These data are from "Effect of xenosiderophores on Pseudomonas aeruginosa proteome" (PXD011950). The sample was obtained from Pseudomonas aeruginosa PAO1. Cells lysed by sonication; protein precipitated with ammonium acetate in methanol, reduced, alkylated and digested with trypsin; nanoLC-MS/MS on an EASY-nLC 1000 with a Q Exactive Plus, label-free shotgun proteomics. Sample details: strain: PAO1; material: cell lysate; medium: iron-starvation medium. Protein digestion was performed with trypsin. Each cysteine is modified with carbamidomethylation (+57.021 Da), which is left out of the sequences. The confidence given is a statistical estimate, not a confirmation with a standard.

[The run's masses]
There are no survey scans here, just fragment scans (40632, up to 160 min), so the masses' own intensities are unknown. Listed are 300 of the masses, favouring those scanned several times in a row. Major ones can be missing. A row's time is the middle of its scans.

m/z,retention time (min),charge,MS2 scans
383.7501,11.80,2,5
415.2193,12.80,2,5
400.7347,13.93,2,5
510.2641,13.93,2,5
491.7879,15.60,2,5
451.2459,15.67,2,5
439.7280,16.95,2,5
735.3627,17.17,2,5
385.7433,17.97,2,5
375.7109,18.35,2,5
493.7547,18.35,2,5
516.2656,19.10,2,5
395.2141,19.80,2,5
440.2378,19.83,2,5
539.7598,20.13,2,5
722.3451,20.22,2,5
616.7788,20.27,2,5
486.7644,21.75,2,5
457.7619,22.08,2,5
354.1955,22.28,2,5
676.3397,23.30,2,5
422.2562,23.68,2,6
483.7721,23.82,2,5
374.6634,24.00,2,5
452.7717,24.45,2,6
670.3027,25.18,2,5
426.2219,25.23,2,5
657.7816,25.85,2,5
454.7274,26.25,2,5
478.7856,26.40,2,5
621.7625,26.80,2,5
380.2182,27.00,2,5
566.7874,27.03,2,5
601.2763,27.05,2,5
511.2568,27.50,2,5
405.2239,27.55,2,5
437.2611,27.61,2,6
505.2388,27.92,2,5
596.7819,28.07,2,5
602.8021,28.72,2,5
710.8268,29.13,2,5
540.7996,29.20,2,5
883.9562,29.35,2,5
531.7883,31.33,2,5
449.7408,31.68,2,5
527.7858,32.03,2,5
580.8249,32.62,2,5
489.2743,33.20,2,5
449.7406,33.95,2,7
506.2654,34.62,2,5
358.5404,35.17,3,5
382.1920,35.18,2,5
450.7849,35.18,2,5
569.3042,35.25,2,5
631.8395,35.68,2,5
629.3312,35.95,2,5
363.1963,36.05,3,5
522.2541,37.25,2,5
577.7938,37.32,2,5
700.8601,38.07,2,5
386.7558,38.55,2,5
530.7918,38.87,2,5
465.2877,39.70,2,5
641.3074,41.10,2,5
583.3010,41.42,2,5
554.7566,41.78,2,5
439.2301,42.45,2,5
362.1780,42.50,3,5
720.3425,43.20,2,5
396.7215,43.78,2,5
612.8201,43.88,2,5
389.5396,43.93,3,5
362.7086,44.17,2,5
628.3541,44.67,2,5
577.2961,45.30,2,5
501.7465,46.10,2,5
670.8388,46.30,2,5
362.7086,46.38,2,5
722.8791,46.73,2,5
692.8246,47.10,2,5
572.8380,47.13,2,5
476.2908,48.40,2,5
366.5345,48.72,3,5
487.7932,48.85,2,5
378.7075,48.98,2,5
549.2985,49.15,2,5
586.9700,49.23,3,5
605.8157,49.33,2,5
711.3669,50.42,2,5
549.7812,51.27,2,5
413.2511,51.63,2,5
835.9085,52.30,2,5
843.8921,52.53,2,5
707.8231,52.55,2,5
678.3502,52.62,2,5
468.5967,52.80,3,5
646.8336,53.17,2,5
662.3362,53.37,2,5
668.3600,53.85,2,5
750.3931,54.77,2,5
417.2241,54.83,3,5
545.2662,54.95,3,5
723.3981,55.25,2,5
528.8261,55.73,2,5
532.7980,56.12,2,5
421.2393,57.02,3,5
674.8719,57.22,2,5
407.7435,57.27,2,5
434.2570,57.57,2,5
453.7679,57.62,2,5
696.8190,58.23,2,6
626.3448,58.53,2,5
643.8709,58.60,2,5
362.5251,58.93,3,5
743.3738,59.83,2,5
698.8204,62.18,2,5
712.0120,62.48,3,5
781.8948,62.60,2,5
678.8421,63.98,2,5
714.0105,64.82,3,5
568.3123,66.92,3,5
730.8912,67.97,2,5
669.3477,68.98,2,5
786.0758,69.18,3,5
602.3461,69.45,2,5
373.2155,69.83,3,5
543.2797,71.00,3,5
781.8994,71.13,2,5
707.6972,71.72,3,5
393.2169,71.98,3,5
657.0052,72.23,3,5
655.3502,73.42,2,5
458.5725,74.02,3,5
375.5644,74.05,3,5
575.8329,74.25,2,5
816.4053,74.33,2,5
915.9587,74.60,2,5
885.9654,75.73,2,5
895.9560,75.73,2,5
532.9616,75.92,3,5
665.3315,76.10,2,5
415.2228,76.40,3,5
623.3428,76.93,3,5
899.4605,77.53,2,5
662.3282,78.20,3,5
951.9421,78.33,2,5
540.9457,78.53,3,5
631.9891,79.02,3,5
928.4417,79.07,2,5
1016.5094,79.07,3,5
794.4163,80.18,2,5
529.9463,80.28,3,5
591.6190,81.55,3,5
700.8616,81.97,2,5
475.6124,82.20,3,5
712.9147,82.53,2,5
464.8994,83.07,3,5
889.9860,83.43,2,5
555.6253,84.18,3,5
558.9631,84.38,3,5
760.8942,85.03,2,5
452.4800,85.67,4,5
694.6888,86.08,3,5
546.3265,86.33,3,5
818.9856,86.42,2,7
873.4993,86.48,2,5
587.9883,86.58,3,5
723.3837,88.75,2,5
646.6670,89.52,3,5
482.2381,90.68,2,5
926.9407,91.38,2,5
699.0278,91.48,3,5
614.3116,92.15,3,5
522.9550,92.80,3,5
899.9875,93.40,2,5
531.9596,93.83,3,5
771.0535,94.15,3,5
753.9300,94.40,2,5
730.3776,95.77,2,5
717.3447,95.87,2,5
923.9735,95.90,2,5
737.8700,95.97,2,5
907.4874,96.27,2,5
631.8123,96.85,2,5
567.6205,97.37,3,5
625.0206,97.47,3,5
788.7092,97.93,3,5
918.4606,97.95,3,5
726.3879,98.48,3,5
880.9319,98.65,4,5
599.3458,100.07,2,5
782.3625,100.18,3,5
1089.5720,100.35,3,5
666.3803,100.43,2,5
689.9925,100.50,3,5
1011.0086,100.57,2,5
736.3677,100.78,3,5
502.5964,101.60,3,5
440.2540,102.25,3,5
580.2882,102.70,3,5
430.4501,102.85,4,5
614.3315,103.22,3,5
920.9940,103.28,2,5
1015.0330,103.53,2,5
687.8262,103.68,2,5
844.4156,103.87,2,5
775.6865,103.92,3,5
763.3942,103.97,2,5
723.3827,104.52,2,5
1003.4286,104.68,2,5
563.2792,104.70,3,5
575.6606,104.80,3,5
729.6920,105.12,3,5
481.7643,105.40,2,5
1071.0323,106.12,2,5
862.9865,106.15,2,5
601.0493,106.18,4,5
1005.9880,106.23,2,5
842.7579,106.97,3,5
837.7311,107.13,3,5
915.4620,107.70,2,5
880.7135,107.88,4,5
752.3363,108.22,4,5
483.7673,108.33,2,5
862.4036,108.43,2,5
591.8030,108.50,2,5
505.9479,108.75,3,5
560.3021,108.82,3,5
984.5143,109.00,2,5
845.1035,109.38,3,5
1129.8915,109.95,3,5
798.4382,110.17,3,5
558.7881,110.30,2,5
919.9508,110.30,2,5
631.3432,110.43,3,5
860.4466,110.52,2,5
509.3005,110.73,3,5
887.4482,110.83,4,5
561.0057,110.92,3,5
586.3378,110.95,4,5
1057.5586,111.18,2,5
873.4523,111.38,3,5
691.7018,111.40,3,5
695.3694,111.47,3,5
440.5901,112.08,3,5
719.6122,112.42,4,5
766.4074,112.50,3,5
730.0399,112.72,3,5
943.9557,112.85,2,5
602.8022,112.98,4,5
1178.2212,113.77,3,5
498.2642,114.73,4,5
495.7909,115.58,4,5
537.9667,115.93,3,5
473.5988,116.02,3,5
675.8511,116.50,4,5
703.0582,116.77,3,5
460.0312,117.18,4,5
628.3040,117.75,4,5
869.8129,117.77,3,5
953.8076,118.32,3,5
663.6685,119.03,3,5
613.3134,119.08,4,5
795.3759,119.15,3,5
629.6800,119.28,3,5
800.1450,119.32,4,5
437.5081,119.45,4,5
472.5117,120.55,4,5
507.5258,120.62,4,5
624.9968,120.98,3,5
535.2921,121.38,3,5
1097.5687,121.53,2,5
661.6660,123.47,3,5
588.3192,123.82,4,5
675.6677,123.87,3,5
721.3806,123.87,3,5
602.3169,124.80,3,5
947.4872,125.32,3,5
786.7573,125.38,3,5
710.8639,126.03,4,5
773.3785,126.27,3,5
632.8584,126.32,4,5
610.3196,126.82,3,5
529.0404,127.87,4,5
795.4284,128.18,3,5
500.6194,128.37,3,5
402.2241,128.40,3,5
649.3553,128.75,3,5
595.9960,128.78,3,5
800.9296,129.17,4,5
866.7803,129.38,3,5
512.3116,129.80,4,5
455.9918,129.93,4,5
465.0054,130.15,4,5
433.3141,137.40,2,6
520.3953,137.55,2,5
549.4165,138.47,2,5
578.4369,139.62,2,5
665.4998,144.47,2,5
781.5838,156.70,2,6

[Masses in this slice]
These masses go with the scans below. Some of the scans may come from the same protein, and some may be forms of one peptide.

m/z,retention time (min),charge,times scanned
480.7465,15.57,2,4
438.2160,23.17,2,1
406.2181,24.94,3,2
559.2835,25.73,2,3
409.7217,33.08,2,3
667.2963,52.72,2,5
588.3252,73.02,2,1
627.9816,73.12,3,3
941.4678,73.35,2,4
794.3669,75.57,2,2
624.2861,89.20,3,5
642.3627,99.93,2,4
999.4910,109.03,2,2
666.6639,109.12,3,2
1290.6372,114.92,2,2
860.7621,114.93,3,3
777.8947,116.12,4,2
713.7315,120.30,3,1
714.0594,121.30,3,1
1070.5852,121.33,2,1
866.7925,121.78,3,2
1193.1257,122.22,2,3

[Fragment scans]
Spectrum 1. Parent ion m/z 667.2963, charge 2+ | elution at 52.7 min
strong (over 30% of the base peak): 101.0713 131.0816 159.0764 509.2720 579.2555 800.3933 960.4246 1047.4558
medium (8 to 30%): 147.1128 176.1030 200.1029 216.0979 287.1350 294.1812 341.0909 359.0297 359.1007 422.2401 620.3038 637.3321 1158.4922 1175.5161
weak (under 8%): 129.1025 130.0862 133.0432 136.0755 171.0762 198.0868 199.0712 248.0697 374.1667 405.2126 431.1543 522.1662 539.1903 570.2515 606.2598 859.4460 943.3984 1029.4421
Fragment assignments:
147.1128 y1
294.1812 y2
422.2401 y3
509.2720 y4
637.3321 y5
800.3933 y6
960.4246 y7
1047.4558 y8
1175.5161 y9
159.0764 b2
287.1350 b3
374.1667 b4
129.1025 y1-H2O
130.0862 y1-NH3
405.2126 y3-NH3
620.3038 y5-NH3
943.3984 y7-NH3
1029.4421 y8-H2O
1158.4922 y9-NH3
579.2555 y9-H2O++
131.0816 a2
198.0868 internal QS-H2O
200.1029 internal AQ
216.0979 internal QS
248.0697 internal SC
539.1903 internal QSCY
101.0713 imm Q
133.0432 imm C(cam)
136.0755 imm Y
Proposed peptides: {"SAQSCYQSQFK": "99%"}
From: Glycine zipper domain-containing protein (PA0070, Q9I762)

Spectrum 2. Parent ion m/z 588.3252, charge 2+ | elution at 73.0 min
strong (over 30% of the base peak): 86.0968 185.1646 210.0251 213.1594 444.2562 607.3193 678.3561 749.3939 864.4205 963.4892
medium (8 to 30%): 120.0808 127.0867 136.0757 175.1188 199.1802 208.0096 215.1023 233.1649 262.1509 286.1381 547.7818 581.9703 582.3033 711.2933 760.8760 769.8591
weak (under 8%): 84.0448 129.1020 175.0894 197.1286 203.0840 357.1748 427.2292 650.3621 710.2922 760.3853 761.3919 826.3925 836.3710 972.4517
Fragment assignments:
175.1188 y1
444.2562 y4
607.3193 y5
678.3561 y6
749.3939 y7
864.4205 y8
963.4892 y9
213.1594 b2
427.2292 y4-NH3
185.1646 a2
215.1023 internal VD
286.1381 internal VDA
357.1748 internal VDAA
86.0968 imm L/I
136.0757 imm Y
Proposed peptides: {"LVVDAAYPTAR": "99%"}
From: Probable transcriptional regulator (PA3225, Q9HZ15)

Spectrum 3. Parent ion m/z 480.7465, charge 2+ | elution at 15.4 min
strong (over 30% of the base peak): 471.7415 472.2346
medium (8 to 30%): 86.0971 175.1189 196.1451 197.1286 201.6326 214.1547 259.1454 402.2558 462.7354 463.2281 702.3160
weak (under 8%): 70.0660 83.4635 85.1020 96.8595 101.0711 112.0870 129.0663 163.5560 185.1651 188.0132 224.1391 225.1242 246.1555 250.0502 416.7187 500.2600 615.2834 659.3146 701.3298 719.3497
Fragment assignments:
175.1189 y1
246.1555 y2
402.2558 y3
259.1454 y4++
719.3497 y6
416.7187 y7++
500.2600 y4-NH3
615.2834 y5-NH3
701.3298 y6-H2O
702.3160 y6-NH3
224.1391 b2-H2O
225.1242 b2-NH3
101.0711 a1
214.1547 a2
471.7415 precursor-H2O++
472.2346 precursor-NH3++
86.0971 imm L/I
112.0870 imm R-NH3
Proposed peptides: {"QISDDRAR": "99%"}
From: Glycine zipper domain-containing protein (PA0070, Q9I762)

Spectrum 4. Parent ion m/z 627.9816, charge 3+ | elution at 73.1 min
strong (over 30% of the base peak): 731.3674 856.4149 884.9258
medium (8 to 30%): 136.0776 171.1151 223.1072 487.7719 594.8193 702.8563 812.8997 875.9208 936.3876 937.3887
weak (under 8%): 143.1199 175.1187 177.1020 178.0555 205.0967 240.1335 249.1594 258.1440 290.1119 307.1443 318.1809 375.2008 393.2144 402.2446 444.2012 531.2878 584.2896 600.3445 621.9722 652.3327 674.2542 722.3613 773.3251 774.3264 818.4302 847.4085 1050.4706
Fragment assignments:
175.1187 y1
402.2446 y3
531.2878 y4
818.4302 y7
487.7719 y8++
594.8193 y10++
652.3327 y11++
702.8563 y12++
731.3674 y13++
812.8997 y14++
856.4149 y15++
884.9258 y16++
171.1151 b2
258.1440 b3
722.3613 y13-H2O++
847.4085 y15-H2O++
875.9208 y16-H2O++
240.1335 b3-H2O
143.1199 a2
621.9722 precursor-H2O+++
136.0776 imm Y
Proposed peptides: {"IGSYGTDVDRSTVEINR": "99%"}
From: Glycine zipper domain-containing protein (PA0070, Q9I762)

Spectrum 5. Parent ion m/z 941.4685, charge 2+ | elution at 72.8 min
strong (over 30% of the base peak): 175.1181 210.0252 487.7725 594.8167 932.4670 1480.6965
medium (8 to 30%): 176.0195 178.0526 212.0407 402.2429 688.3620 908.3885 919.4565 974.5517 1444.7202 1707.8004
Same neutral mass as scan 4, at another charge and at about the same time. Shared peaks include that scan's y1, y3, y8++ and y10++.
Fragment assignments:
175.1181 y1
402.2429 y3
974.5517 y8
487.7725 y8++
594.8167 y10++
908.3885 b9
1480.6965 b14
1707.8004 b16
1444.7202 y13-NH3
932.4670 precursor-H2O++
Proposed peptides: {"IGSYGTDVDRSTVEINR": "90%"}
From: Glycine zipper domain-containing protein (PA0070, Q9I762)

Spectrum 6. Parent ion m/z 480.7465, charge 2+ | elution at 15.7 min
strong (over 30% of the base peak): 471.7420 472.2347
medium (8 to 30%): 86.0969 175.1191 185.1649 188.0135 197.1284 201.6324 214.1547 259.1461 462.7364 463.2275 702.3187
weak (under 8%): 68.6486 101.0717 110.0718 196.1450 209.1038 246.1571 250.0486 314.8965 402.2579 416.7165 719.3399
The same precursor as scan 3 and at about the same time. The peaks in common include that scan's y1, y2, y3, y4++, y6 and y7++.
Fragment assignments:
175.1191 y1
246.1571 y2
402.2579 y3
259.1461 y4++
719.3399 y6
416.7165 y7++
702.3187 y6-NH3
101.0717 a1
214.1547 a2
471.7420 precursor-H2O++
472.2347 precursor-NH3++
86.0969 imm L/I
Proposed peptides: {"QISDDRAR": "99%"}
From: Glycine zipper domain-containing protein (PA0070, Q9I762)

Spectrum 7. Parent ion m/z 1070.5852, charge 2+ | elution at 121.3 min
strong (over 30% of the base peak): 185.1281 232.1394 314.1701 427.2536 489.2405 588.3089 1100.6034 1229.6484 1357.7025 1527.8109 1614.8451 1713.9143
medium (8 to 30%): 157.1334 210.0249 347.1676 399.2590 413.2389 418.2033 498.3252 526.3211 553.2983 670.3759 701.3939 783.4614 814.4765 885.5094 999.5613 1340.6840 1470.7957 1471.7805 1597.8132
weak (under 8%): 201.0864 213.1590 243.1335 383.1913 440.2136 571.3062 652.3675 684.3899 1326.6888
Fragment assignments:
232.1394 y2
347.1676 y3
418.2033 y4
489.2405 y5
588.3089 y6
701.3939 y7
814.4765 y8
885.5094 y9
999.5613 y10
1100.6034 y11
1229.6484 y12
1357.7025 y13
1470.7957 y14
1527.8109 y15
1614.8451 y16
1713.9143 y17
185.1281 b2
314.1701 b3
427.2536 b4
526.3211 b5
670.3759 b7
783.4614 b8
1326.6888 b13
1340.6840 y13-NH3
1597.8132 y16-NH3
652.3675 b7-H2O
157.1334 a2
399.2590 a4
498.3252 a5
201.0864 internal AE
213.1590 internal IV
243.1335 internal EI
413.2389 internal AEIV
Proposed peptides: {"LAEIVSGLQETNALLVAAN[Deamidated]GR": "99%"}
From: Glycine zipper domain-containing protein (PA0070, Q9I762)

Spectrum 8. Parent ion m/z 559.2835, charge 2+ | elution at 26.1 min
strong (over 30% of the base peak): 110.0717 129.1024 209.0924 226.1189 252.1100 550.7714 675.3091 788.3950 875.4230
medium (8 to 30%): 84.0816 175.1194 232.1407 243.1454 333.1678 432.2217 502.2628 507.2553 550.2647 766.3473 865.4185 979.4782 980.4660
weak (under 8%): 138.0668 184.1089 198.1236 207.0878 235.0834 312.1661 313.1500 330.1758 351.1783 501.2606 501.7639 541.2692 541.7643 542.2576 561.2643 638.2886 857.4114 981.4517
Fragment assignments:
175.1194 y1
232.1407 y2
432.2217 y4
561.2643 y5
675.3091 y6
788.3950 y7
875.4230 y8
502.2628 y9++
243.1454 b2
330.1758 b3
857.4114 y8-H2O
226.1189 b2-NH3
312.1661 b3-H2O
313.1500 b3-NH3
550.7714 precursor-NH3++
84.0816 imm K-NH3
Proposed peptides: {"NKSINEAEGR": "99%"}
From: Glycine zipper domain-containing protein (PA0070, Q9I762)
Further peaks fit a co-eluting peptide: HNVQGEYNR (2+, m/z 558.76): b2 252.1100, b3 351.1783, y5 638.2886, y6 766.3473, y7 865.4185

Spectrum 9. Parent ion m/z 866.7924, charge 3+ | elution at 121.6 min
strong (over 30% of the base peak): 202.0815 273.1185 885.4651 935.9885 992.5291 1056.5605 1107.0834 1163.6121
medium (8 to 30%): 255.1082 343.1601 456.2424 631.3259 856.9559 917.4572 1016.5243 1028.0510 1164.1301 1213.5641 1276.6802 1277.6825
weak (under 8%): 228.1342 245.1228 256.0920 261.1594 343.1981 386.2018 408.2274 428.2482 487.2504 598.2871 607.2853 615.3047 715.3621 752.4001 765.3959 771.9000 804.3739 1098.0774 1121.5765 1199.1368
Fragment assignments:
631.3259 y5
715.3621 y15++
771.9000 y16++
856.9559 y18++
885.4651 y19++
935.9885 y20++
992.5291 y21++
1028.0510 y22++
1107.0834 y24++
1163.6121 y25++
1199.1368 y26++
202.0815 b2
273.1185 b3
386.2018 b4
487.2504 b5
615.3047 b7
1056.5605 b12
1098.0774 y24-H2O++
255.1082 b3-H2O
256.0920 b3-NH3
598.2871 b7-NH3
245.1228 a3
228.1342 internal GGL
343.1981 internal AITG
Proposed peptides: {"NSAITGAITGGLLGGLAGGLASDENRGR": "90%"}
From: Glycine zipper domain-containing protein (PA0070, Q9I762)

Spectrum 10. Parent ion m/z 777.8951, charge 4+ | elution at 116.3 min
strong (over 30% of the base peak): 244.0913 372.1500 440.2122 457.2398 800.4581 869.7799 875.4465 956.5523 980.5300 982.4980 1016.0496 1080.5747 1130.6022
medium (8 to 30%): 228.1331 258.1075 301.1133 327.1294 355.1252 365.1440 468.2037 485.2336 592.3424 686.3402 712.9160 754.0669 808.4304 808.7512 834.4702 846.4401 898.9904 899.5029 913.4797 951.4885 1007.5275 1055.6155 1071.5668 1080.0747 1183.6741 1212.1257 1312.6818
Fragment assignments:
800.4581 y7
956.5523 y9
1055.6155 y10
1183.6741 y11
592.3424 y11++
712.9160 y13++
834.4702 y15++
898.9904 y16++
980.5300 y17++
1016.0496 y18++
1080.0747 y19++
1130.6022 y20++
754.0669 y20+++
1212.1257 y21++
808.4304 y21+++
846.4401 y22+++
1312.6818 y23++
875.4465 y23+++
258.1075 b3
372.1500 b4
485.2336 b5
1007.5275 y18-NH3++
1071.5668 y19-NH3++
355.1252 b4-NH3
468.2037 b5-NH3
457.2398 a5
228.1331 internal NI
244.0913 internal EN
301.1133 internal GEN
365.1440 internal SNY
1080.5747 y19++ isotope
Proposed peptides: {"AGENISNYTQAYEKDLQQVGVPRAEVTK": "99%"}
From: Glycine zipper domain-containing protein (PA0070, Q9I762)

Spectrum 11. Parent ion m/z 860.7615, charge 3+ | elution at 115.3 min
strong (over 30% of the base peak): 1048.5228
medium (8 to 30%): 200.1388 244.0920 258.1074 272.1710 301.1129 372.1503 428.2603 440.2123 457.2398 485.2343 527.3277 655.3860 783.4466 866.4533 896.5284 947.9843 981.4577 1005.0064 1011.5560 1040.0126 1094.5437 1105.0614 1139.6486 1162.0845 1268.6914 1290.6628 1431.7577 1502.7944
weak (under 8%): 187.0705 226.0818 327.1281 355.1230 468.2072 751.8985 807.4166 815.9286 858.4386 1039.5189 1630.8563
Relative to scan 10, this peptide measures about 528.29 Da lighter. The peaks in common include that scan's b3, b4 and b5. Shifted by that mass, divided by the ion's charge: that scan's y7 to 272.1710 (y2 here), y9 to 428.2603 (y4 here), y10 to 527.3277 (y5 here), y11 to 655.3860 (y6 here), y18++ to 751.8985 (y13++ here).
Fragment assignments:
272.1710 y2
428.2603 y4
527.3277 y5
655.3860 y6
783.4466 y7
896.5284 y8
1011.5560 y9
1139.6486 y10
1268.6914 y11
1431.7577 y12
1502.7944 y13
751.8985 y13++
1630.8563 y14
815.9286 y14++
866.4533 y15++
947.9843 y16++
1005.0064 y17++
1048.5228 y18++
1105.0614 y19++
1162.0845 y20++
258.1074 b3
372.1503 b4
485.2343 b5
807.4166 y14-NH3++
1039.5189 y18-H2O++
1040.0126 y18-NH3++
355.1230 b4-NH3
468.2072 b5-NH3
457.2398 a5
187.0705 internal GE
226.0818 internal EN-H2O
244.0920 internal EN
301.1129 internal GEN
Proposed peptides: {"AGENISNYTQAYEKDLQQVGVPR": "99%"}
From: Glycine zipper domain-containing protein (PA0070, Q9I762)

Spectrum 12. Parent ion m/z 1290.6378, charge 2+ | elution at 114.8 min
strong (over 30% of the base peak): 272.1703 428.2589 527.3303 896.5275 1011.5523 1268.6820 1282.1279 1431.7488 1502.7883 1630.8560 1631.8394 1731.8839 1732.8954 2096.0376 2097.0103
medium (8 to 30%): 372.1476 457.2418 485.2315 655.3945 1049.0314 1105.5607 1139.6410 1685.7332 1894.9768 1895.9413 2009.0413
The same neutral mass as scan 11, in a different charge state. The peaks in common include scan 11's y6, y8, y9, y10, y11, y12, y13 and y14.
Fragment assignments:
272.1703 y2
428.2589 y4
527.3303 y5
655.3945 y6
896.5275 y8
1011.5523 y9
1139.6410 y10
1268.6820 y11
1431.7488 y12
1502.7883 y13
1630.8560 y14
1731.8839 y15
1894.9768 y16
2009.0413 y17
2096.0376 y18
372.1476 b4
485.2315 b5
1282.1279 precursor-NH3++
1732.8954 y15 isotope
Proposed peptides: {"AGENISNYTQAYEKDLQQVGVPR": "99%"}
From: Glycine zipper domain-containing protein (PA0070, Q9I762)

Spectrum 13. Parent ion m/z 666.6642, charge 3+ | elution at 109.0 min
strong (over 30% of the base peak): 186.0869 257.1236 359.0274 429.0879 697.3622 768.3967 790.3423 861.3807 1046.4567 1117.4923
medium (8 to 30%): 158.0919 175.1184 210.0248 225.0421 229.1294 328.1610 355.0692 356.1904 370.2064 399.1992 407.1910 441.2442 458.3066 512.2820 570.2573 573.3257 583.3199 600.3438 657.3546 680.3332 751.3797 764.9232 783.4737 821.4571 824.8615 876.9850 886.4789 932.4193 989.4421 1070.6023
Fragment assignments:
407.1910 y3
570.2573 y4
790.3423 y6
861.3807 y7
932.4193 y8
989.4421 y9
1046.4567 y10
1117.4923 y11
186.0869 b2
257.1236 b3
370.2064 b4
441.2442 b5
512.2820 b6
583.3199 b7
697.3622 b9
768.3967 b10
680.3332 b9-NH3
751.3797 b10-NH3
158.0919 a2
229.1294 a3
Proposed peptides: {"NAALAAAGGALAGGAAGYYMEK": "99%"}
From: Glycine zipper domain-containing protein (PA0070, Q9I762)

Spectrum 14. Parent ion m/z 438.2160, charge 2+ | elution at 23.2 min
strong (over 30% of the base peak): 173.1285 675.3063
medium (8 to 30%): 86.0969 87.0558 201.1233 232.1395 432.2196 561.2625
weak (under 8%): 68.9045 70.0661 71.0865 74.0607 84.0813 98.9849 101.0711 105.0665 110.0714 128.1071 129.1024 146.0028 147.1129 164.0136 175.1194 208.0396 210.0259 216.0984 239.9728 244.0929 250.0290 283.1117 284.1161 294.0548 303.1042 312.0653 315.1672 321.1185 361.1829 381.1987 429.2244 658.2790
Against scan 8, the neutral mass is about 242.13 Da lighter. The peaks in common include that scan's y1, y2, y4, y5 and y6.
Fragment assignments:
175.1194 y1
232.1395 y2
361.1829 y3
432.2196 y4
561.2625 y5
675.3063 y6
201.1233 b2
315.1672 b3
658.2790 y6-NH3
173.1285 a2
216.0984 internal NE-CO
244.0929 internal NE
86.0969 imm L/I
87.0558 imm N
Proposed peptides: {"SINEAEGR": "99%"}
From: Glycine zipper domain-containing protein (PA0070, Q9I762)

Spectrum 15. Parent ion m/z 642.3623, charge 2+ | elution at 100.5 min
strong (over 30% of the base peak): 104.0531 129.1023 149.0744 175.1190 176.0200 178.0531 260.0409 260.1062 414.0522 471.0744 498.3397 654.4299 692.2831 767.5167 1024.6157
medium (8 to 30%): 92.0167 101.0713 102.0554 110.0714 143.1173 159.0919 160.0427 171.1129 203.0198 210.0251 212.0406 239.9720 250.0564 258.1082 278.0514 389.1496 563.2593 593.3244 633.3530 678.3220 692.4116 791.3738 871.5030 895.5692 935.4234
Fragment assignments:
175.1190 y1
498.3397 y4
654.4299 y6
767.5167 y7
895.5692 y8
1024.6157 y9
260.1062 b2
389.1496 b3
633.3530 precursor-H2O++
101.0713 imm Q
102.0554 imm E
104.0531 imm M
Proposed peptides: {"MQEQLGVPLLR": "99%"}
From: Probable transcriptional regulator (PA3225, Q9HZ15)

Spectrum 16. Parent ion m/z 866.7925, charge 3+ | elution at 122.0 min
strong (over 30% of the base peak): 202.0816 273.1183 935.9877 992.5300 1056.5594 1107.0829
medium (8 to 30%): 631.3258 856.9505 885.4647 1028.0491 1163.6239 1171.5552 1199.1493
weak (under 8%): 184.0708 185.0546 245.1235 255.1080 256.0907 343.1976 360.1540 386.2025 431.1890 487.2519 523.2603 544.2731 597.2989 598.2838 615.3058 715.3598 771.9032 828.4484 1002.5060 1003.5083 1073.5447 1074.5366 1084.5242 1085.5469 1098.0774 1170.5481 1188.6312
The same precursor as scan 9 and at about the same time. Recurring here: that scan's y18++, y19++, y20++, y21++, y22++, y24++, y25++ and y26++.
Fragment assignments:
631.3258 y5
1074.5366 y10
715.3598 y15++
771.9032 y16++
828.4484 y17++
856.9505 y18++
885.4647 y19++
935.9877 y20++
992.5300 y21++
1028.0491 y22++
1107.0829 y24++
1163.6239 y25++
1199.1493 y26++
202.0816 b2
273.1183 b3
386.2025 b4
487.2519 b5
544.2731 b6
615.3058 b7
1056.5594 b12
1098.0774 y24-H2O++
184.0708 b2-H2O
185.0546 b2-NH3
255.1080 b3-H2O
256.0907 b3-NH3
597.2989 b7-H2O
598.2838 b7-NH3
245.1235 a3
343.1976 internal AITG
Proposed peptides: {"NSAITGAITGGLLGGLAGGLASDENRGR": "99%"}
From: Glycine zipper domain-containing protein (PA0070, Q9I762)

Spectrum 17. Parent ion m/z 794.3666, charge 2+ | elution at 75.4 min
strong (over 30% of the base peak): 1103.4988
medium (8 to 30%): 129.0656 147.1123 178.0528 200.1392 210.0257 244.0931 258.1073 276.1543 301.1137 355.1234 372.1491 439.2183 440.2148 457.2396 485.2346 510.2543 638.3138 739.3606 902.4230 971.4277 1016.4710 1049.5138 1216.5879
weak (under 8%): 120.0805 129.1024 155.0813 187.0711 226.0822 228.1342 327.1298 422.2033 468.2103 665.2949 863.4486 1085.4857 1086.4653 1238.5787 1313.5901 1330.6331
Relative to scan 12, this peptide measures about 992.54 Da lighter. Shared peaks include scan 12's b4 and b5. Moved by the same mass: scan 12's y13 to 510.2543 (y4 here), y14 to 638.3138 (y5 here), y16 to 902.4230 (y7 here), y18 to 1103.4988 (y9 here).
Fragment assignments:
147.1123 y1
276.1543 y2
439.2183 y3
510.2543 y4
638.3138 y5
739.3606 y6
902.4230 y7
1016.4710 y8
1103.4988 y9
1216.5879 y10
1330.6331 y11
129.0656 b2
258.1073 b3
372.1491 b4
485.2346 b5
129.1024 y1-H2O
1085.4857 y9-H2O
1086.4653 y9-NH3
1313.5901 y11-NH3
355.1234 b4-NH3
468.2103 b5-NH3
457.2396 a5
187.0711 internal GE
200.1392 internal NI-CO
226.0822 internal EN-H2O
228.1342 internal NI
244.0931 internal EN
301.1137 internal GEN
Proposed peptides: {"AGENISNYTQAYEK": "99%"}
From: Glycine zipper domain-containing protein (PA0070, Q9I762)

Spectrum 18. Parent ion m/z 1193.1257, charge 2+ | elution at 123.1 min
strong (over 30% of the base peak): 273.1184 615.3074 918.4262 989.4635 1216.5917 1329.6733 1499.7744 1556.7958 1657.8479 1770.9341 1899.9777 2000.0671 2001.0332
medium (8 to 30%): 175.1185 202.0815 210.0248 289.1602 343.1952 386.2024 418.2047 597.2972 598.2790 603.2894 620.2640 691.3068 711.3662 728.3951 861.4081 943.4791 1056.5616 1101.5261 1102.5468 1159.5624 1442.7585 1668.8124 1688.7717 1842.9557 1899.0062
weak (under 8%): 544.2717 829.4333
Compared with scan 9, the neutral mass is about 213.12 Da lighter. The peaks in common include that scan's b2, b3, b4, b7 and b12. Moved by the same mass: scan 9's y5 to 418.2047 (y3 here).
Fragment assignments:
175.1185 y1
289.1602 y2
418.2047 y3
620.2640 y5
691.3068 y6
861.4081 y8
918.4262 y9
989.4635 y10
1102.5468 y11
1159.5624 y12
1216.5917 y13
1329.6733 y14
1442.7585 y15
1499.7744 y16
1556.7958 y17
1657.8479 y18
1770.9341 y19
1899.0062 y21
202.0815 b2
273.1184 b3
386.2024 b4
544.2717 b6
615.3074 b7
728.3951 b8
829.4333 b9
943.4791 b11
1056.5616 b12
597.2972 b7-H2O
598.2790 b7-NH3
711.3662 b8-NH3
343.1952 internal AITG
Proposed peptides: {"NSAITGAITGGLLGGLAGGLASDENR": "99%"}
From: Glycine zipper domain-containing protein (PA0070, Q9I762)

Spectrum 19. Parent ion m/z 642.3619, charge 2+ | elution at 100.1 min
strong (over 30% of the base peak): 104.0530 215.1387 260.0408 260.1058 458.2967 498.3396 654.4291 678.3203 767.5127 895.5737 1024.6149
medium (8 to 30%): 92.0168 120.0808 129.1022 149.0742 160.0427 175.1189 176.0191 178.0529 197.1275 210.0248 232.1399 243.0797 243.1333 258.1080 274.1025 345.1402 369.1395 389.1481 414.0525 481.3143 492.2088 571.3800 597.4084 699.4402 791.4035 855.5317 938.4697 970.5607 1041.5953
The same precursor as scan 15 and at about the same time. Shared peaks include that scan's b2, b3, y1, y4, y6, y7, y8 and y9.
Fragment assignments:
175.1189 y1
498.3396 y4
597.4084 y5
654.4291 y6
767.5127 y7
895.5737 y8
1024.6149 y9
260.1058 b2
389.1481 b3
481.3143 y4-NH3
243.0797 b2-NH3
197.1275 internal VP
258.1080 internal QE
104.0530 imm M
Proposed peptides: {"MQEQLGVPLLR": "99%"}
From: Probable transcriptional regulator (PA3225, Q9HZ15)
Further peaks fit a co-eluting peptide: ASDAFIPSFDGR (2+, m/z 641.81): y2 232.1399, b3 274.1025, b4 345.1402, b5 492.2088, y6 678.3203, y7 791.4035, y8 938.4697

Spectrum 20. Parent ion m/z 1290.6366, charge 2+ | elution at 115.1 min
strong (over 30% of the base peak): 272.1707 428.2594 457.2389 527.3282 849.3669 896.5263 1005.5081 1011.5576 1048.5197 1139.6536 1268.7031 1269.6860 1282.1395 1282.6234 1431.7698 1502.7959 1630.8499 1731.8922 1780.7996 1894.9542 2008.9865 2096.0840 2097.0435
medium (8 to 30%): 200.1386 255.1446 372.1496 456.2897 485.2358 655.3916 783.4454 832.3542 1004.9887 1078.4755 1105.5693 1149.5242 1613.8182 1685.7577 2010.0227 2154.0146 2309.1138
The same precursor as scan 12 and at about the same time. Shared peaks include scan 12's y9, y10, y11, y12, y13, y14, y15 and y16.
Fragment assignments:
272.1707 y2
428.2594 y4
527.3282 y5
655.3916 y6
783.4454 y7
896.5263 y8
1011.5576 y9
1139.6536 y10
1268.7031 y11
1431.7698 y12
1502.7959 y13
1630.8499 y14
1731.8922 y15
1894.9542 y16
2008.9865 y17
1004.9887 y17++
1048.5197 y18++
372.1496 b4
485.2358 b5
849.3669 b8
1078.4755 b10
1149.5242 b11
2309.1138 b21
255.1446 y2-NH3
1613.8182 y14-NH3
832.3542 b8-NH3
1780.7996 b16-NH3
457.2389 a5
1282.1395 precursor-NH3++
Proposed peptides: {"AGENISNYTQAYEKDLQQVGVPR": "99%"}
From: Glycine zipper domain-containing protein (PA0070, Q9I762)

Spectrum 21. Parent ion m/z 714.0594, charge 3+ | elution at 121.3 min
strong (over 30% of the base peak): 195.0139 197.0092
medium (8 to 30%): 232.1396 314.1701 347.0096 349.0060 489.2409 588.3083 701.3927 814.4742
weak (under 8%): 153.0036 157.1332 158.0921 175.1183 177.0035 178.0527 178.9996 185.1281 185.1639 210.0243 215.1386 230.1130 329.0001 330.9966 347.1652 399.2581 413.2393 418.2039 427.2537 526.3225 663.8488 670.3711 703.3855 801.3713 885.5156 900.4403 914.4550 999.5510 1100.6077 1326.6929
Same neutral mass as scan 7, in a different charge state and at about the same time. The peaks in common include scan 7's y4, y5, y6, y7, y8, y9, y10 and y11.
Fragment assignments:
175.1183 y1
232.1396 y2
347.1652 y3
418.2039 y4
489.2409 y5
588.3083 y6
701.3927 y7
814.4742 y8
885.5156 y9
999.5510 y10
1100.6077 y11
185.1281 b2
314.1701 b3
427.2537 b4
526.3225 b5
670.3711 b7
1326.6929 b13
158.0921 y1-NH3
157.1332 a2
399.2581 a4
413.2393 internal AEIV
Proposed peptides: {"LAEIVSGLQETNALLVAAN[Deamidated]GR": "99%"}
From: Glycine zipper domain-containing protein (PA0070, Q9I762)

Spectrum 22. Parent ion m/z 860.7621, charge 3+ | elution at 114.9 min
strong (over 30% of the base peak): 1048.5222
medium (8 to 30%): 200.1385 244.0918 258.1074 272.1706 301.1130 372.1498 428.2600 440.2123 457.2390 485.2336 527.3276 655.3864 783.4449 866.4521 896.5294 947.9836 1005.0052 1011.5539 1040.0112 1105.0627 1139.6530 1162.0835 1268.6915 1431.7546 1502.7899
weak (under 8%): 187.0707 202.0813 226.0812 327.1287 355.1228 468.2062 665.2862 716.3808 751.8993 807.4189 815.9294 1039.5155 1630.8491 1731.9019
The same precursor as scan 11 and at about the same time. Recurring here: that scan's y14, y14++, y15++, y16++, y17++, y18++, y19++ and y20++.
Fragment assignments:
272.1706 y2
428.2600 y4
527.3276 y5
655.3864 y6
783.4449 y7
896.5294 y8
1011.5539 y9
1139.6530 y10
1268.6915 y11
1431.7546 y12
716.3808 y12++
1502.7899 y13
751.8993 y13++
1630.8491 y14
815.9294 y14++
1731.9019 y15
866.4521 y15++
947.9836 y16++
1005.0052 y17++
1048.5222 y18++
1105.0627 y19++
1162.0835 y20++
258.1074 b3
372.1498 b4
485.2336 b5
807.4189 y14-NH3++
1039.5155 y18-H2O++
1040.0112 y18-NH3++
355.1228 b4-NH3
468.2062 b5-NH3
457.2390 a5
187.0707 internal GE
202.0813 internal SN
226.0812 internal EN-H2O
244.0918 internal EN
301.1130 internal GEN
Proposed peptides: {"AGENISNYTQAYEKDLQQVGVPR": "99%"}
From: Glycine zipper domain-containing protein (PA0070, Q9I762)

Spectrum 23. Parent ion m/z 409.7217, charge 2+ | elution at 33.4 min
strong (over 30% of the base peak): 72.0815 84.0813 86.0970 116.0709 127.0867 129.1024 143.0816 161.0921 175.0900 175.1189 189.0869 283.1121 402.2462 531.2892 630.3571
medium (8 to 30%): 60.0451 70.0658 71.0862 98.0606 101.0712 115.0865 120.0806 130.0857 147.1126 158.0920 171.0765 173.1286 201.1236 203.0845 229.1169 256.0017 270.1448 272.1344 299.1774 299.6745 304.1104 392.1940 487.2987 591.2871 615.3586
Relative to scan 4, the neutral mass is about 1063.49 Da lighter. Shared peaks include scan 4's y1, y3 and y4.
Fragment assignments:
175.1189 y1
402.2462 y3
531.2892 y4
630.3571 y5
189.0869 b2
158.0920 y1-NH3
272.1344 y2-NH3
171.0765 b2-H2O
270.1448 b3-H2O
60.0451 a1
161.0921 a2
173.1286 internal TV-CO
201.1236 internal TV
229.1169 internal VE
72.0815 imm V
86.0970 imm L/I
Proposed peptides: {"STVEINR": "98%"}
From: Glycine zipper domain-containing protein (PA0070, Q9I762)

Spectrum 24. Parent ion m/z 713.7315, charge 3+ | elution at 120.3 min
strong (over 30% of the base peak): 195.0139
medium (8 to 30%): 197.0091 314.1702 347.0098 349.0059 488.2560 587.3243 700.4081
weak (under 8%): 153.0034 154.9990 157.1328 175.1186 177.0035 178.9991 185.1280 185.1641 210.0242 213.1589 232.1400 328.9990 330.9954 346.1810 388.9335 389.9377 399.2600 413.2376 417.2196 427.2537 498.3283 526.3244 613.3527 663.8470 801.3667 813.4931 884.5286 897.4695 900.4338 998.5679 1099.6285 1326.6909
Relative to scan 7, this peptide measures about 0.98 Da lighter. Shared peaks include scan 7's b2, b3, b4, b5, b13 and y2. Shifted by that mass: scan 7's y3 to 346.1810, y4 to 417.2196, y5 to 488.2560, y6 to 587.3243, y7 to 700.4081.
Fragment assignments:
175.1186 y1
232.1400 y2
346.1810 y3
417.2196 y4
488.2560 y5
587.3243 y6
700.4081 y7
813.4931 y8
884.5286 y9
998.5679 y10
1099.6285 y11
185.1280 b2
314.1702 b3
427.2537 b4
526.3244 b5
613.3527 b6
1326.6909 b13
157.1328 a2
399.2600 a4
498.3283 a5
413.2376 internal AEIV
Proposed peptides: {"LAEIVSGLQETNALLVAANGR": "99%"}
From: Glycine zipper domain-containing protein (PA0070, Q9I762)

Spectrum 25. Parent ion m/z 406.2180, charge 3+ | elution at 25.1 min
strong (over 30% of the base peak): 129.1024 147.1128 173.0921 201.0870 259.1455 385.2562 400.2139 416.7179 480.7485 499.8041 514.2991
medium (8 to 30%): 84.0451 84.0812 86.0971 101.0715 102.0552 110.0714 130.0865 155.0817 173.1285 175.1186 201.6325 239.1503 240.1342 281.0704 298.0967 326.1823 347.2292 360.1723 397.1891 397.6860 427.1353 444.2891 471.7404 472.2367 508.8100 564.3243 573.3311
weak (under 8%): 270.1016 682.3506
Compared with scan 3, this peptide measures about 256.15 Da heavier. Shared peaks include that scan's y1, y4++ and y7++.
Fragment assignments:
175.1186 y1
201.6325 y3++
259.1455 y4++
360.1723 y6++
416.7179 y7++
480.7485 y8++
471.7404 y8-H2O++
472.2367 y8-NH3++
239.1503 b2-H2O
240.1342 b2-NH3
682.3506 b6-H2O
101.0715 a1
400.2139 precursor-H2O+++
84.0451 imm Q-NH3
84.0812 imm K-NH3
86.0971 imm L/I
Proposed peptides: {"QKQISDDRAR": "95%"}
From: Glycine zipper domain-containing protein (PA0070, Q9I762)

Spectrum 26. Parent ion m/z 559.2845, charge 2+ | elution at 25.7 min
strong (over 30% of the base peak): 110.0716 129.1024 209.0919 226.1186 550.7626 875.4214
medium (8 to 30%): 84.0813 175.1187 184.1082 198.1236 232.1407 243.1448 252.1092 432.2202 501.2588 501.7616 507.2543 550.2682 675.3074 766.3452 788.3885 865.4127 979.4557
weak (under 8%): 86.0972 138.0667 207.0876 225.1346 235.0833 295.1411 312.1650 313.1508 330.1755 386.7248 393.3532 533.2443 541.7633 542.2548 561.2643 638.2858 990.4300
Same precursor as scan 8 and at about the same time. Shared peaks include scan 8's b3, y1, y2, y4, y5, y6, y7 and y8.
Fragment assignments:
175.1187 y1
232.1407 y2
432.2202 y4
561.2643 y5
675.3074 y6
788.3885 y7
875.4214 y8
243.1448 b2
330.1755 b3
225.1346 b2-H2O
226.1186 b2-NH3
312.1650 b3-H2O
313.1508 b3-NH3
84.0813 imm K-NH3
86.0972 imm L/I
Proposed peptides: {"NKSINEAEGR": "99%"}
From: Glycine zipper domain-containing protein (PA0070, Q9I762)
Further peaks fit a co-eluting peptide: HNVQGEYNR (2+, m/z 558.76): b2 252.1092, y5 638.2858, y6 766.3452, y7 865.4127, y8 979.4557

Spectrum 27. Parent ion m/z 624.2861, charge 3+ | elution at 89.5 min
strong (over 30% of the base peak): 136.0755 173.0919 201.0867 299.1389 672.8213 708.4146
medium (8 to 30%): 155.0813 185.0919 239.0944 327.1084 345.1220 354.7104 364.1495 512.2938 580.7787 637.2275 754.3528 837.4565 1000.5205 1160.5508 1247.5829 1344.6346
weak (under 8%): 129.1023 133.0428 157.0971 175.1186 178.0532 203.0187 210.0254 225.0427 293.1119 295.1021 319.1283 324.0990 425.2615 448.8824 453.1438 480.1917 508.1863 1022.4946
Fragment assignments:
175.1186 y1
425.2615 y3
512.2938 y4
708.4146 y6
354.7104 y6++
837.4565 y7
1000.5205 y8
1160.5508 y9
580.7787 y9++
1247.5829 y10
1344.6346 y11
672.8213 y11++
754.3528 y12++
201.0867 b2
364.1495 b3
173.0919 a2
157.0971 internal PS-CO
185.0919 internal PS
293.1119 internal EY
324.0990 internal CY
345.1220 internal PSC
453.1438 internal CYE
508.1863 internal YPSC
637.2275 internal PSCYE
133.0428 imm C(cam)
136.0755 imm Y
Proposed peptides: {"AEYYPSCYEPVSHLR": "99%"}
From: Glycine zipper domain-containing protein (PA0070, Q9I762)

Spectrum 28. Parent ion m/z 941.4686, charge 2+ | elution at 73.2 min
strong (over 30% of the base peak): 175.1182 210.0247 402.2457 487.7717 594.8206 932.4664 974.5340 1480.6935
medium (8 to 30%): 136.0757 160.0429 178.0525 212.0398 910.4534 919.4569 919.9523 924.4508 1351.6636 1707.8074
Same precursor as scan 5 and at about the same time. The peaks in common include scan 5's b14, b16, y1, y3, y8, y8++ and y10++.
Fragment assignments:
175.1182 y1
402.2457 y3
974.5340 y8
487.7717 y8++
594.8206 y10++
1351.6636 b13
1480.6935 b14
1707.8074 b16
932.4664 precursor-H2O++
136.0757 imm Y
Proposed peptides: {"IGSYGTDVDRSTVEINR": "90%"}
From: Glycine zipper domain-containing protein (PA0070, Q9I762)

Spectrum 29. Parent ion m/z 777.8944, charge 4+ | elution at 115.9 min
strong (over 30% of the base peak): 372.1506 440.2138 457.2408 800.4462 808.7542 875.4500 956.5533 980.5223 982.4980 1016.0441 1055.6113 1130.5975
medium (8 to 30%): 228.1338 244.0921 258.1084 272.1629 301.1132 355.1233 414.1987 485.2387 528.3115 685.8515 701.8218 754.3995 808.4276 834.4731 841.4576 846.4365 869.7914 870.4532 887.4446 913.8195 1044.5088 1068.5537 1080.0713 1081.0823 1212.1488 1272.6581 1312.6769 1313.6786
Same precursor as scan 10 and at about the same time. Shared peaks include that scan's y18++, y19++, y20++, y21++, y21+++, y22+++, y23++ and y23+++.
Fragment assignments:
956.5533 y9
1055.6113 y10
528.3115 y10++
834.4731 y15++
980.5223 y17++
1016.0441 y18++
1080.0713 y19++
1130.5975 y20++
1212.1488 y21++
808.4276 y21+++
846.4365 y22+++
1312.6769 y23++
875.4500 y23+++
258.1084 b3
372.1506 b4
485.2387 b5
355.1233 b4-NH3
457.2408 a5
228.1338 internal NI
244.0921 internal EN
301.1132 internal GEN
414.1987 internal GENI
Proposed peptides: {"AGENISNYTQAYEKDLQQVGVPRAEVTK": "90%"}
From: Glycine zipper domain-containing protein (PA0070, Q9I762)

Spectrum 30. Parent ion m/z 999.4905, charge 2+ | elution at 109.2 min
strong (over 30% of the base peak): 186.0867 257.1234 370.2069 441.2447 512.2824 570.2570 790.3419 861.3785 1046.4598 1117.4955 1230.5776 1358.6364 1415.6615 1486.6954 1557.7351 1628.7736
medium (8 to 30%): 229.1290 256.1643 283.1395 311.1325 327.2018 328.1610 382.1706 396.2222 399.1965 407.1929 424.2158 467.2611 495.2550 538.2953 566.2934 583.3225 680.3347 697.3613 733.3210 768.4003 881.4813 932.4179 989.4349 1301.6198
Same neutral mass as scan 13, in a different charge state and at about the same time. Shared peaks include that scan's y3, y4, y6, y7, y8, y9, y10 and y11.
Fragment assignments:
407.1929 y3
570.2570 y4
733.3210 y5
790.3419 y6
861.3785 y7
932.4179 y8
989.4349 y9
1046.4598 y10
1117.4955 y11
1230.5776 y12
1301.6198 y13
1358.6364 y14
1415.6615 y15
1486.6954 y16
1557.7351 y17
1628.7736 y18
186.0867 b2
257.1234 b3
370.2069 b4
441.2447 b5
512.2824 b6
583.3225 b7
697.3613 b9
768.4003 b10
881.4813 b11
424.2158 b5-NH3
495.2550 b6-NH3
566.2934 b7-NH3
680.3347 b9-NH3
229.1290 a3
256.1643 internal AAL
327.2018 internal AALA
Proposed peptides: {"NAALAAAGGALAGGAAGYYMEK": "99%"}
From: Glycine zipper domain-containing protein (PA0070, Q9I762)

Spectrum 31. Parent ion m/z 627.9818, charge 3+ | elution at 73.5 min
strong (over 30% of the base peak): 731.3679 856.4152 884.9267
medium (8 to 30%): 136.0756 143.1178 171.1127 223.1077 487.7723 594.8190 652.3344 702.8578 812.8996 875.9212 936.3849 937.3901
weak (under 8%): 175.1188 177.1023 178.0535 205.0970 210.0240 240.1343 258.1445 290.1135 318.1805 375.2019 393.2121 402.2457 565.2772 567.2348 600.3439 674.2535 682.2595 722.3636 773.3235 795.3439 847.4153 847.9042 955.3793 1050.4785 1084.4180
Same precursor as scan 4 and at about the same time. Shared peaks include that scan's y8++, y10++, y11++, y12++, y13++, y14++, y15++ and y16++.
Fragment assignments:
175.1188 y1
402.2457 y3
487.7723 y8++
594.8190 y10++
652.3344 y11++
702.8578 y12++
731.3679 y13++
812.8996 y14++
856.4152 y15++
884.9267 y16++
171.1127 b2
258.1445 b3
722.3636 y13-H2O++
847.4153 y15-H2O++
847.9042 y15-NH3++
875.9212 y16-H2O++
240.1343 b3-H2O
143.1178 a2
136.0756 imm Y
Proposed peptides: {"IGSYGTDVDRSTVEINR": "99%"}
From: Glycine zipper domain-containing protein (PA0070, Q9I762)

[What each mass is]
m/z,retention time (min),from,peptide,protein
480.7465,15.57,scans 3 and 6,QISDDRAR,Glycine zipper domain-containing protein (Q9I762)
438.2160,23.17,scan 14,SINEAEGR,Glycine zipper domain-containing protein (Q9I762)
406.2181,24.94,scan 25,QKQISDDRAR,Glycine zipper domain-containing protein (Q9I762)
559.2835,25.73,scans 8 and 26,NKSINEAEGR,Glycine zipper domain-containing protein (Q9I762)
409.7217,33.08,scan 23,STVEINR,Glycine zipper domain-containing protein (Q9I762)
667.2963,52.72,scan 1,SAQSCYQSQFK,Glycine zipper domain-containing protein (Q9I762)
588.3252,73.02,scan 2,LVVDAAYPTAR,Probable transcriptional regulator (Q9HZ15)
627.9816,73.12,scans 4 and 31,IGSYGTDVDRSTVEINR,Glycine zipper domain-containing protein (Q9I762)
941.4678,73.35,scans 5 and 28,IGSYGTDVDRSTVEINR,Glycine zipper domain-containing protein (Q9I762)
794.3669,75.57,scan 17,AGENISNYTQAYEK,Glycine zipper domain-containing protein (Q9I762)
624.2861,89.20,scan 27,AEYYPSCYEPVSHLR,Glycine zipper domain-containing protein (Q9I762)
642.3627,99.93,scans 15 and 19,MQEQLGVPLLR,Probable transcriptional regulator (Q9HZ15)
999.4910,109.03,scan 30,NAALAAAGGALAGGAAGYYMEK,Glycine zipper domain-containing protein (Q9I762)
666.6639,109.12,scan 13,NAALAAAGGALAGGAAGYYMEK,Glycine zipper domain-containing protein (Q9I762)
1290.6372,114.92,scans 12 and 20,AGENISNYTQAYEKDLQQVGVPR,Glycine zipper domain-containing protein (Q9I762)
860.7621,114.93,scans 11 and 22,AGENISNYTQAYEKDLQQVGVPR,Glycine zipper domain-containing protein (Q9I762)
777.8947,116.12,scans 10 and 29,AGENISNYTQAYEKDLQQVGVPRAEVTK,Glycine zipper domain-containing protein (Q9I762)
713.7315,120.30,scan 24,LAEIVSGLQETNALLVAANGR,Glycine zipper domain-containing protein (Q9I762)
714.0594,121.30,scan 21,LAEIVSGLQETNALLVAAN[Deamidated]GR,Glycine zipper domain-containing protein (Q9I762)
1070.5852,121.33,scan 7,LAEIVSGLQETNALLVAAN[Deamidated]GR,Glycine zipper domain-containing protein (Q9I762)
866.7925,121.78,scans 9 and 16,NSAITGAITGGLLGGLAGGLASDENRGR,Glycine zipper domain-containing protein (Q9I762)
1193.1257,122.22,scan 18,NSAITGAITGGLLGGLAGGLASDENR,Glycine zipper domain-containing protein (Q9I762)

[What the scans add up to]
- Scans 1, 3, 4, 5, 6, 7, 8, 9, 10, 11, 12, 13, 14, 16, 17, 18, 20, 21, 22, 23, 24, 25, 26, 27, 28, 29, 30 and 31: 15 peptides of Glycine zipper domain-containing protein (PA0070, Q9I762). These scans cover residues 44-58, 66-142, 149-159, 167-176 and 179-227 of its 304 residues.
- Scans 2, 15 and 19: 2 peptides of Probable transcriptional regulator (PA3225, Q9HZ15). These scans cover residues 44-54 and 100-110 of its 309 residues.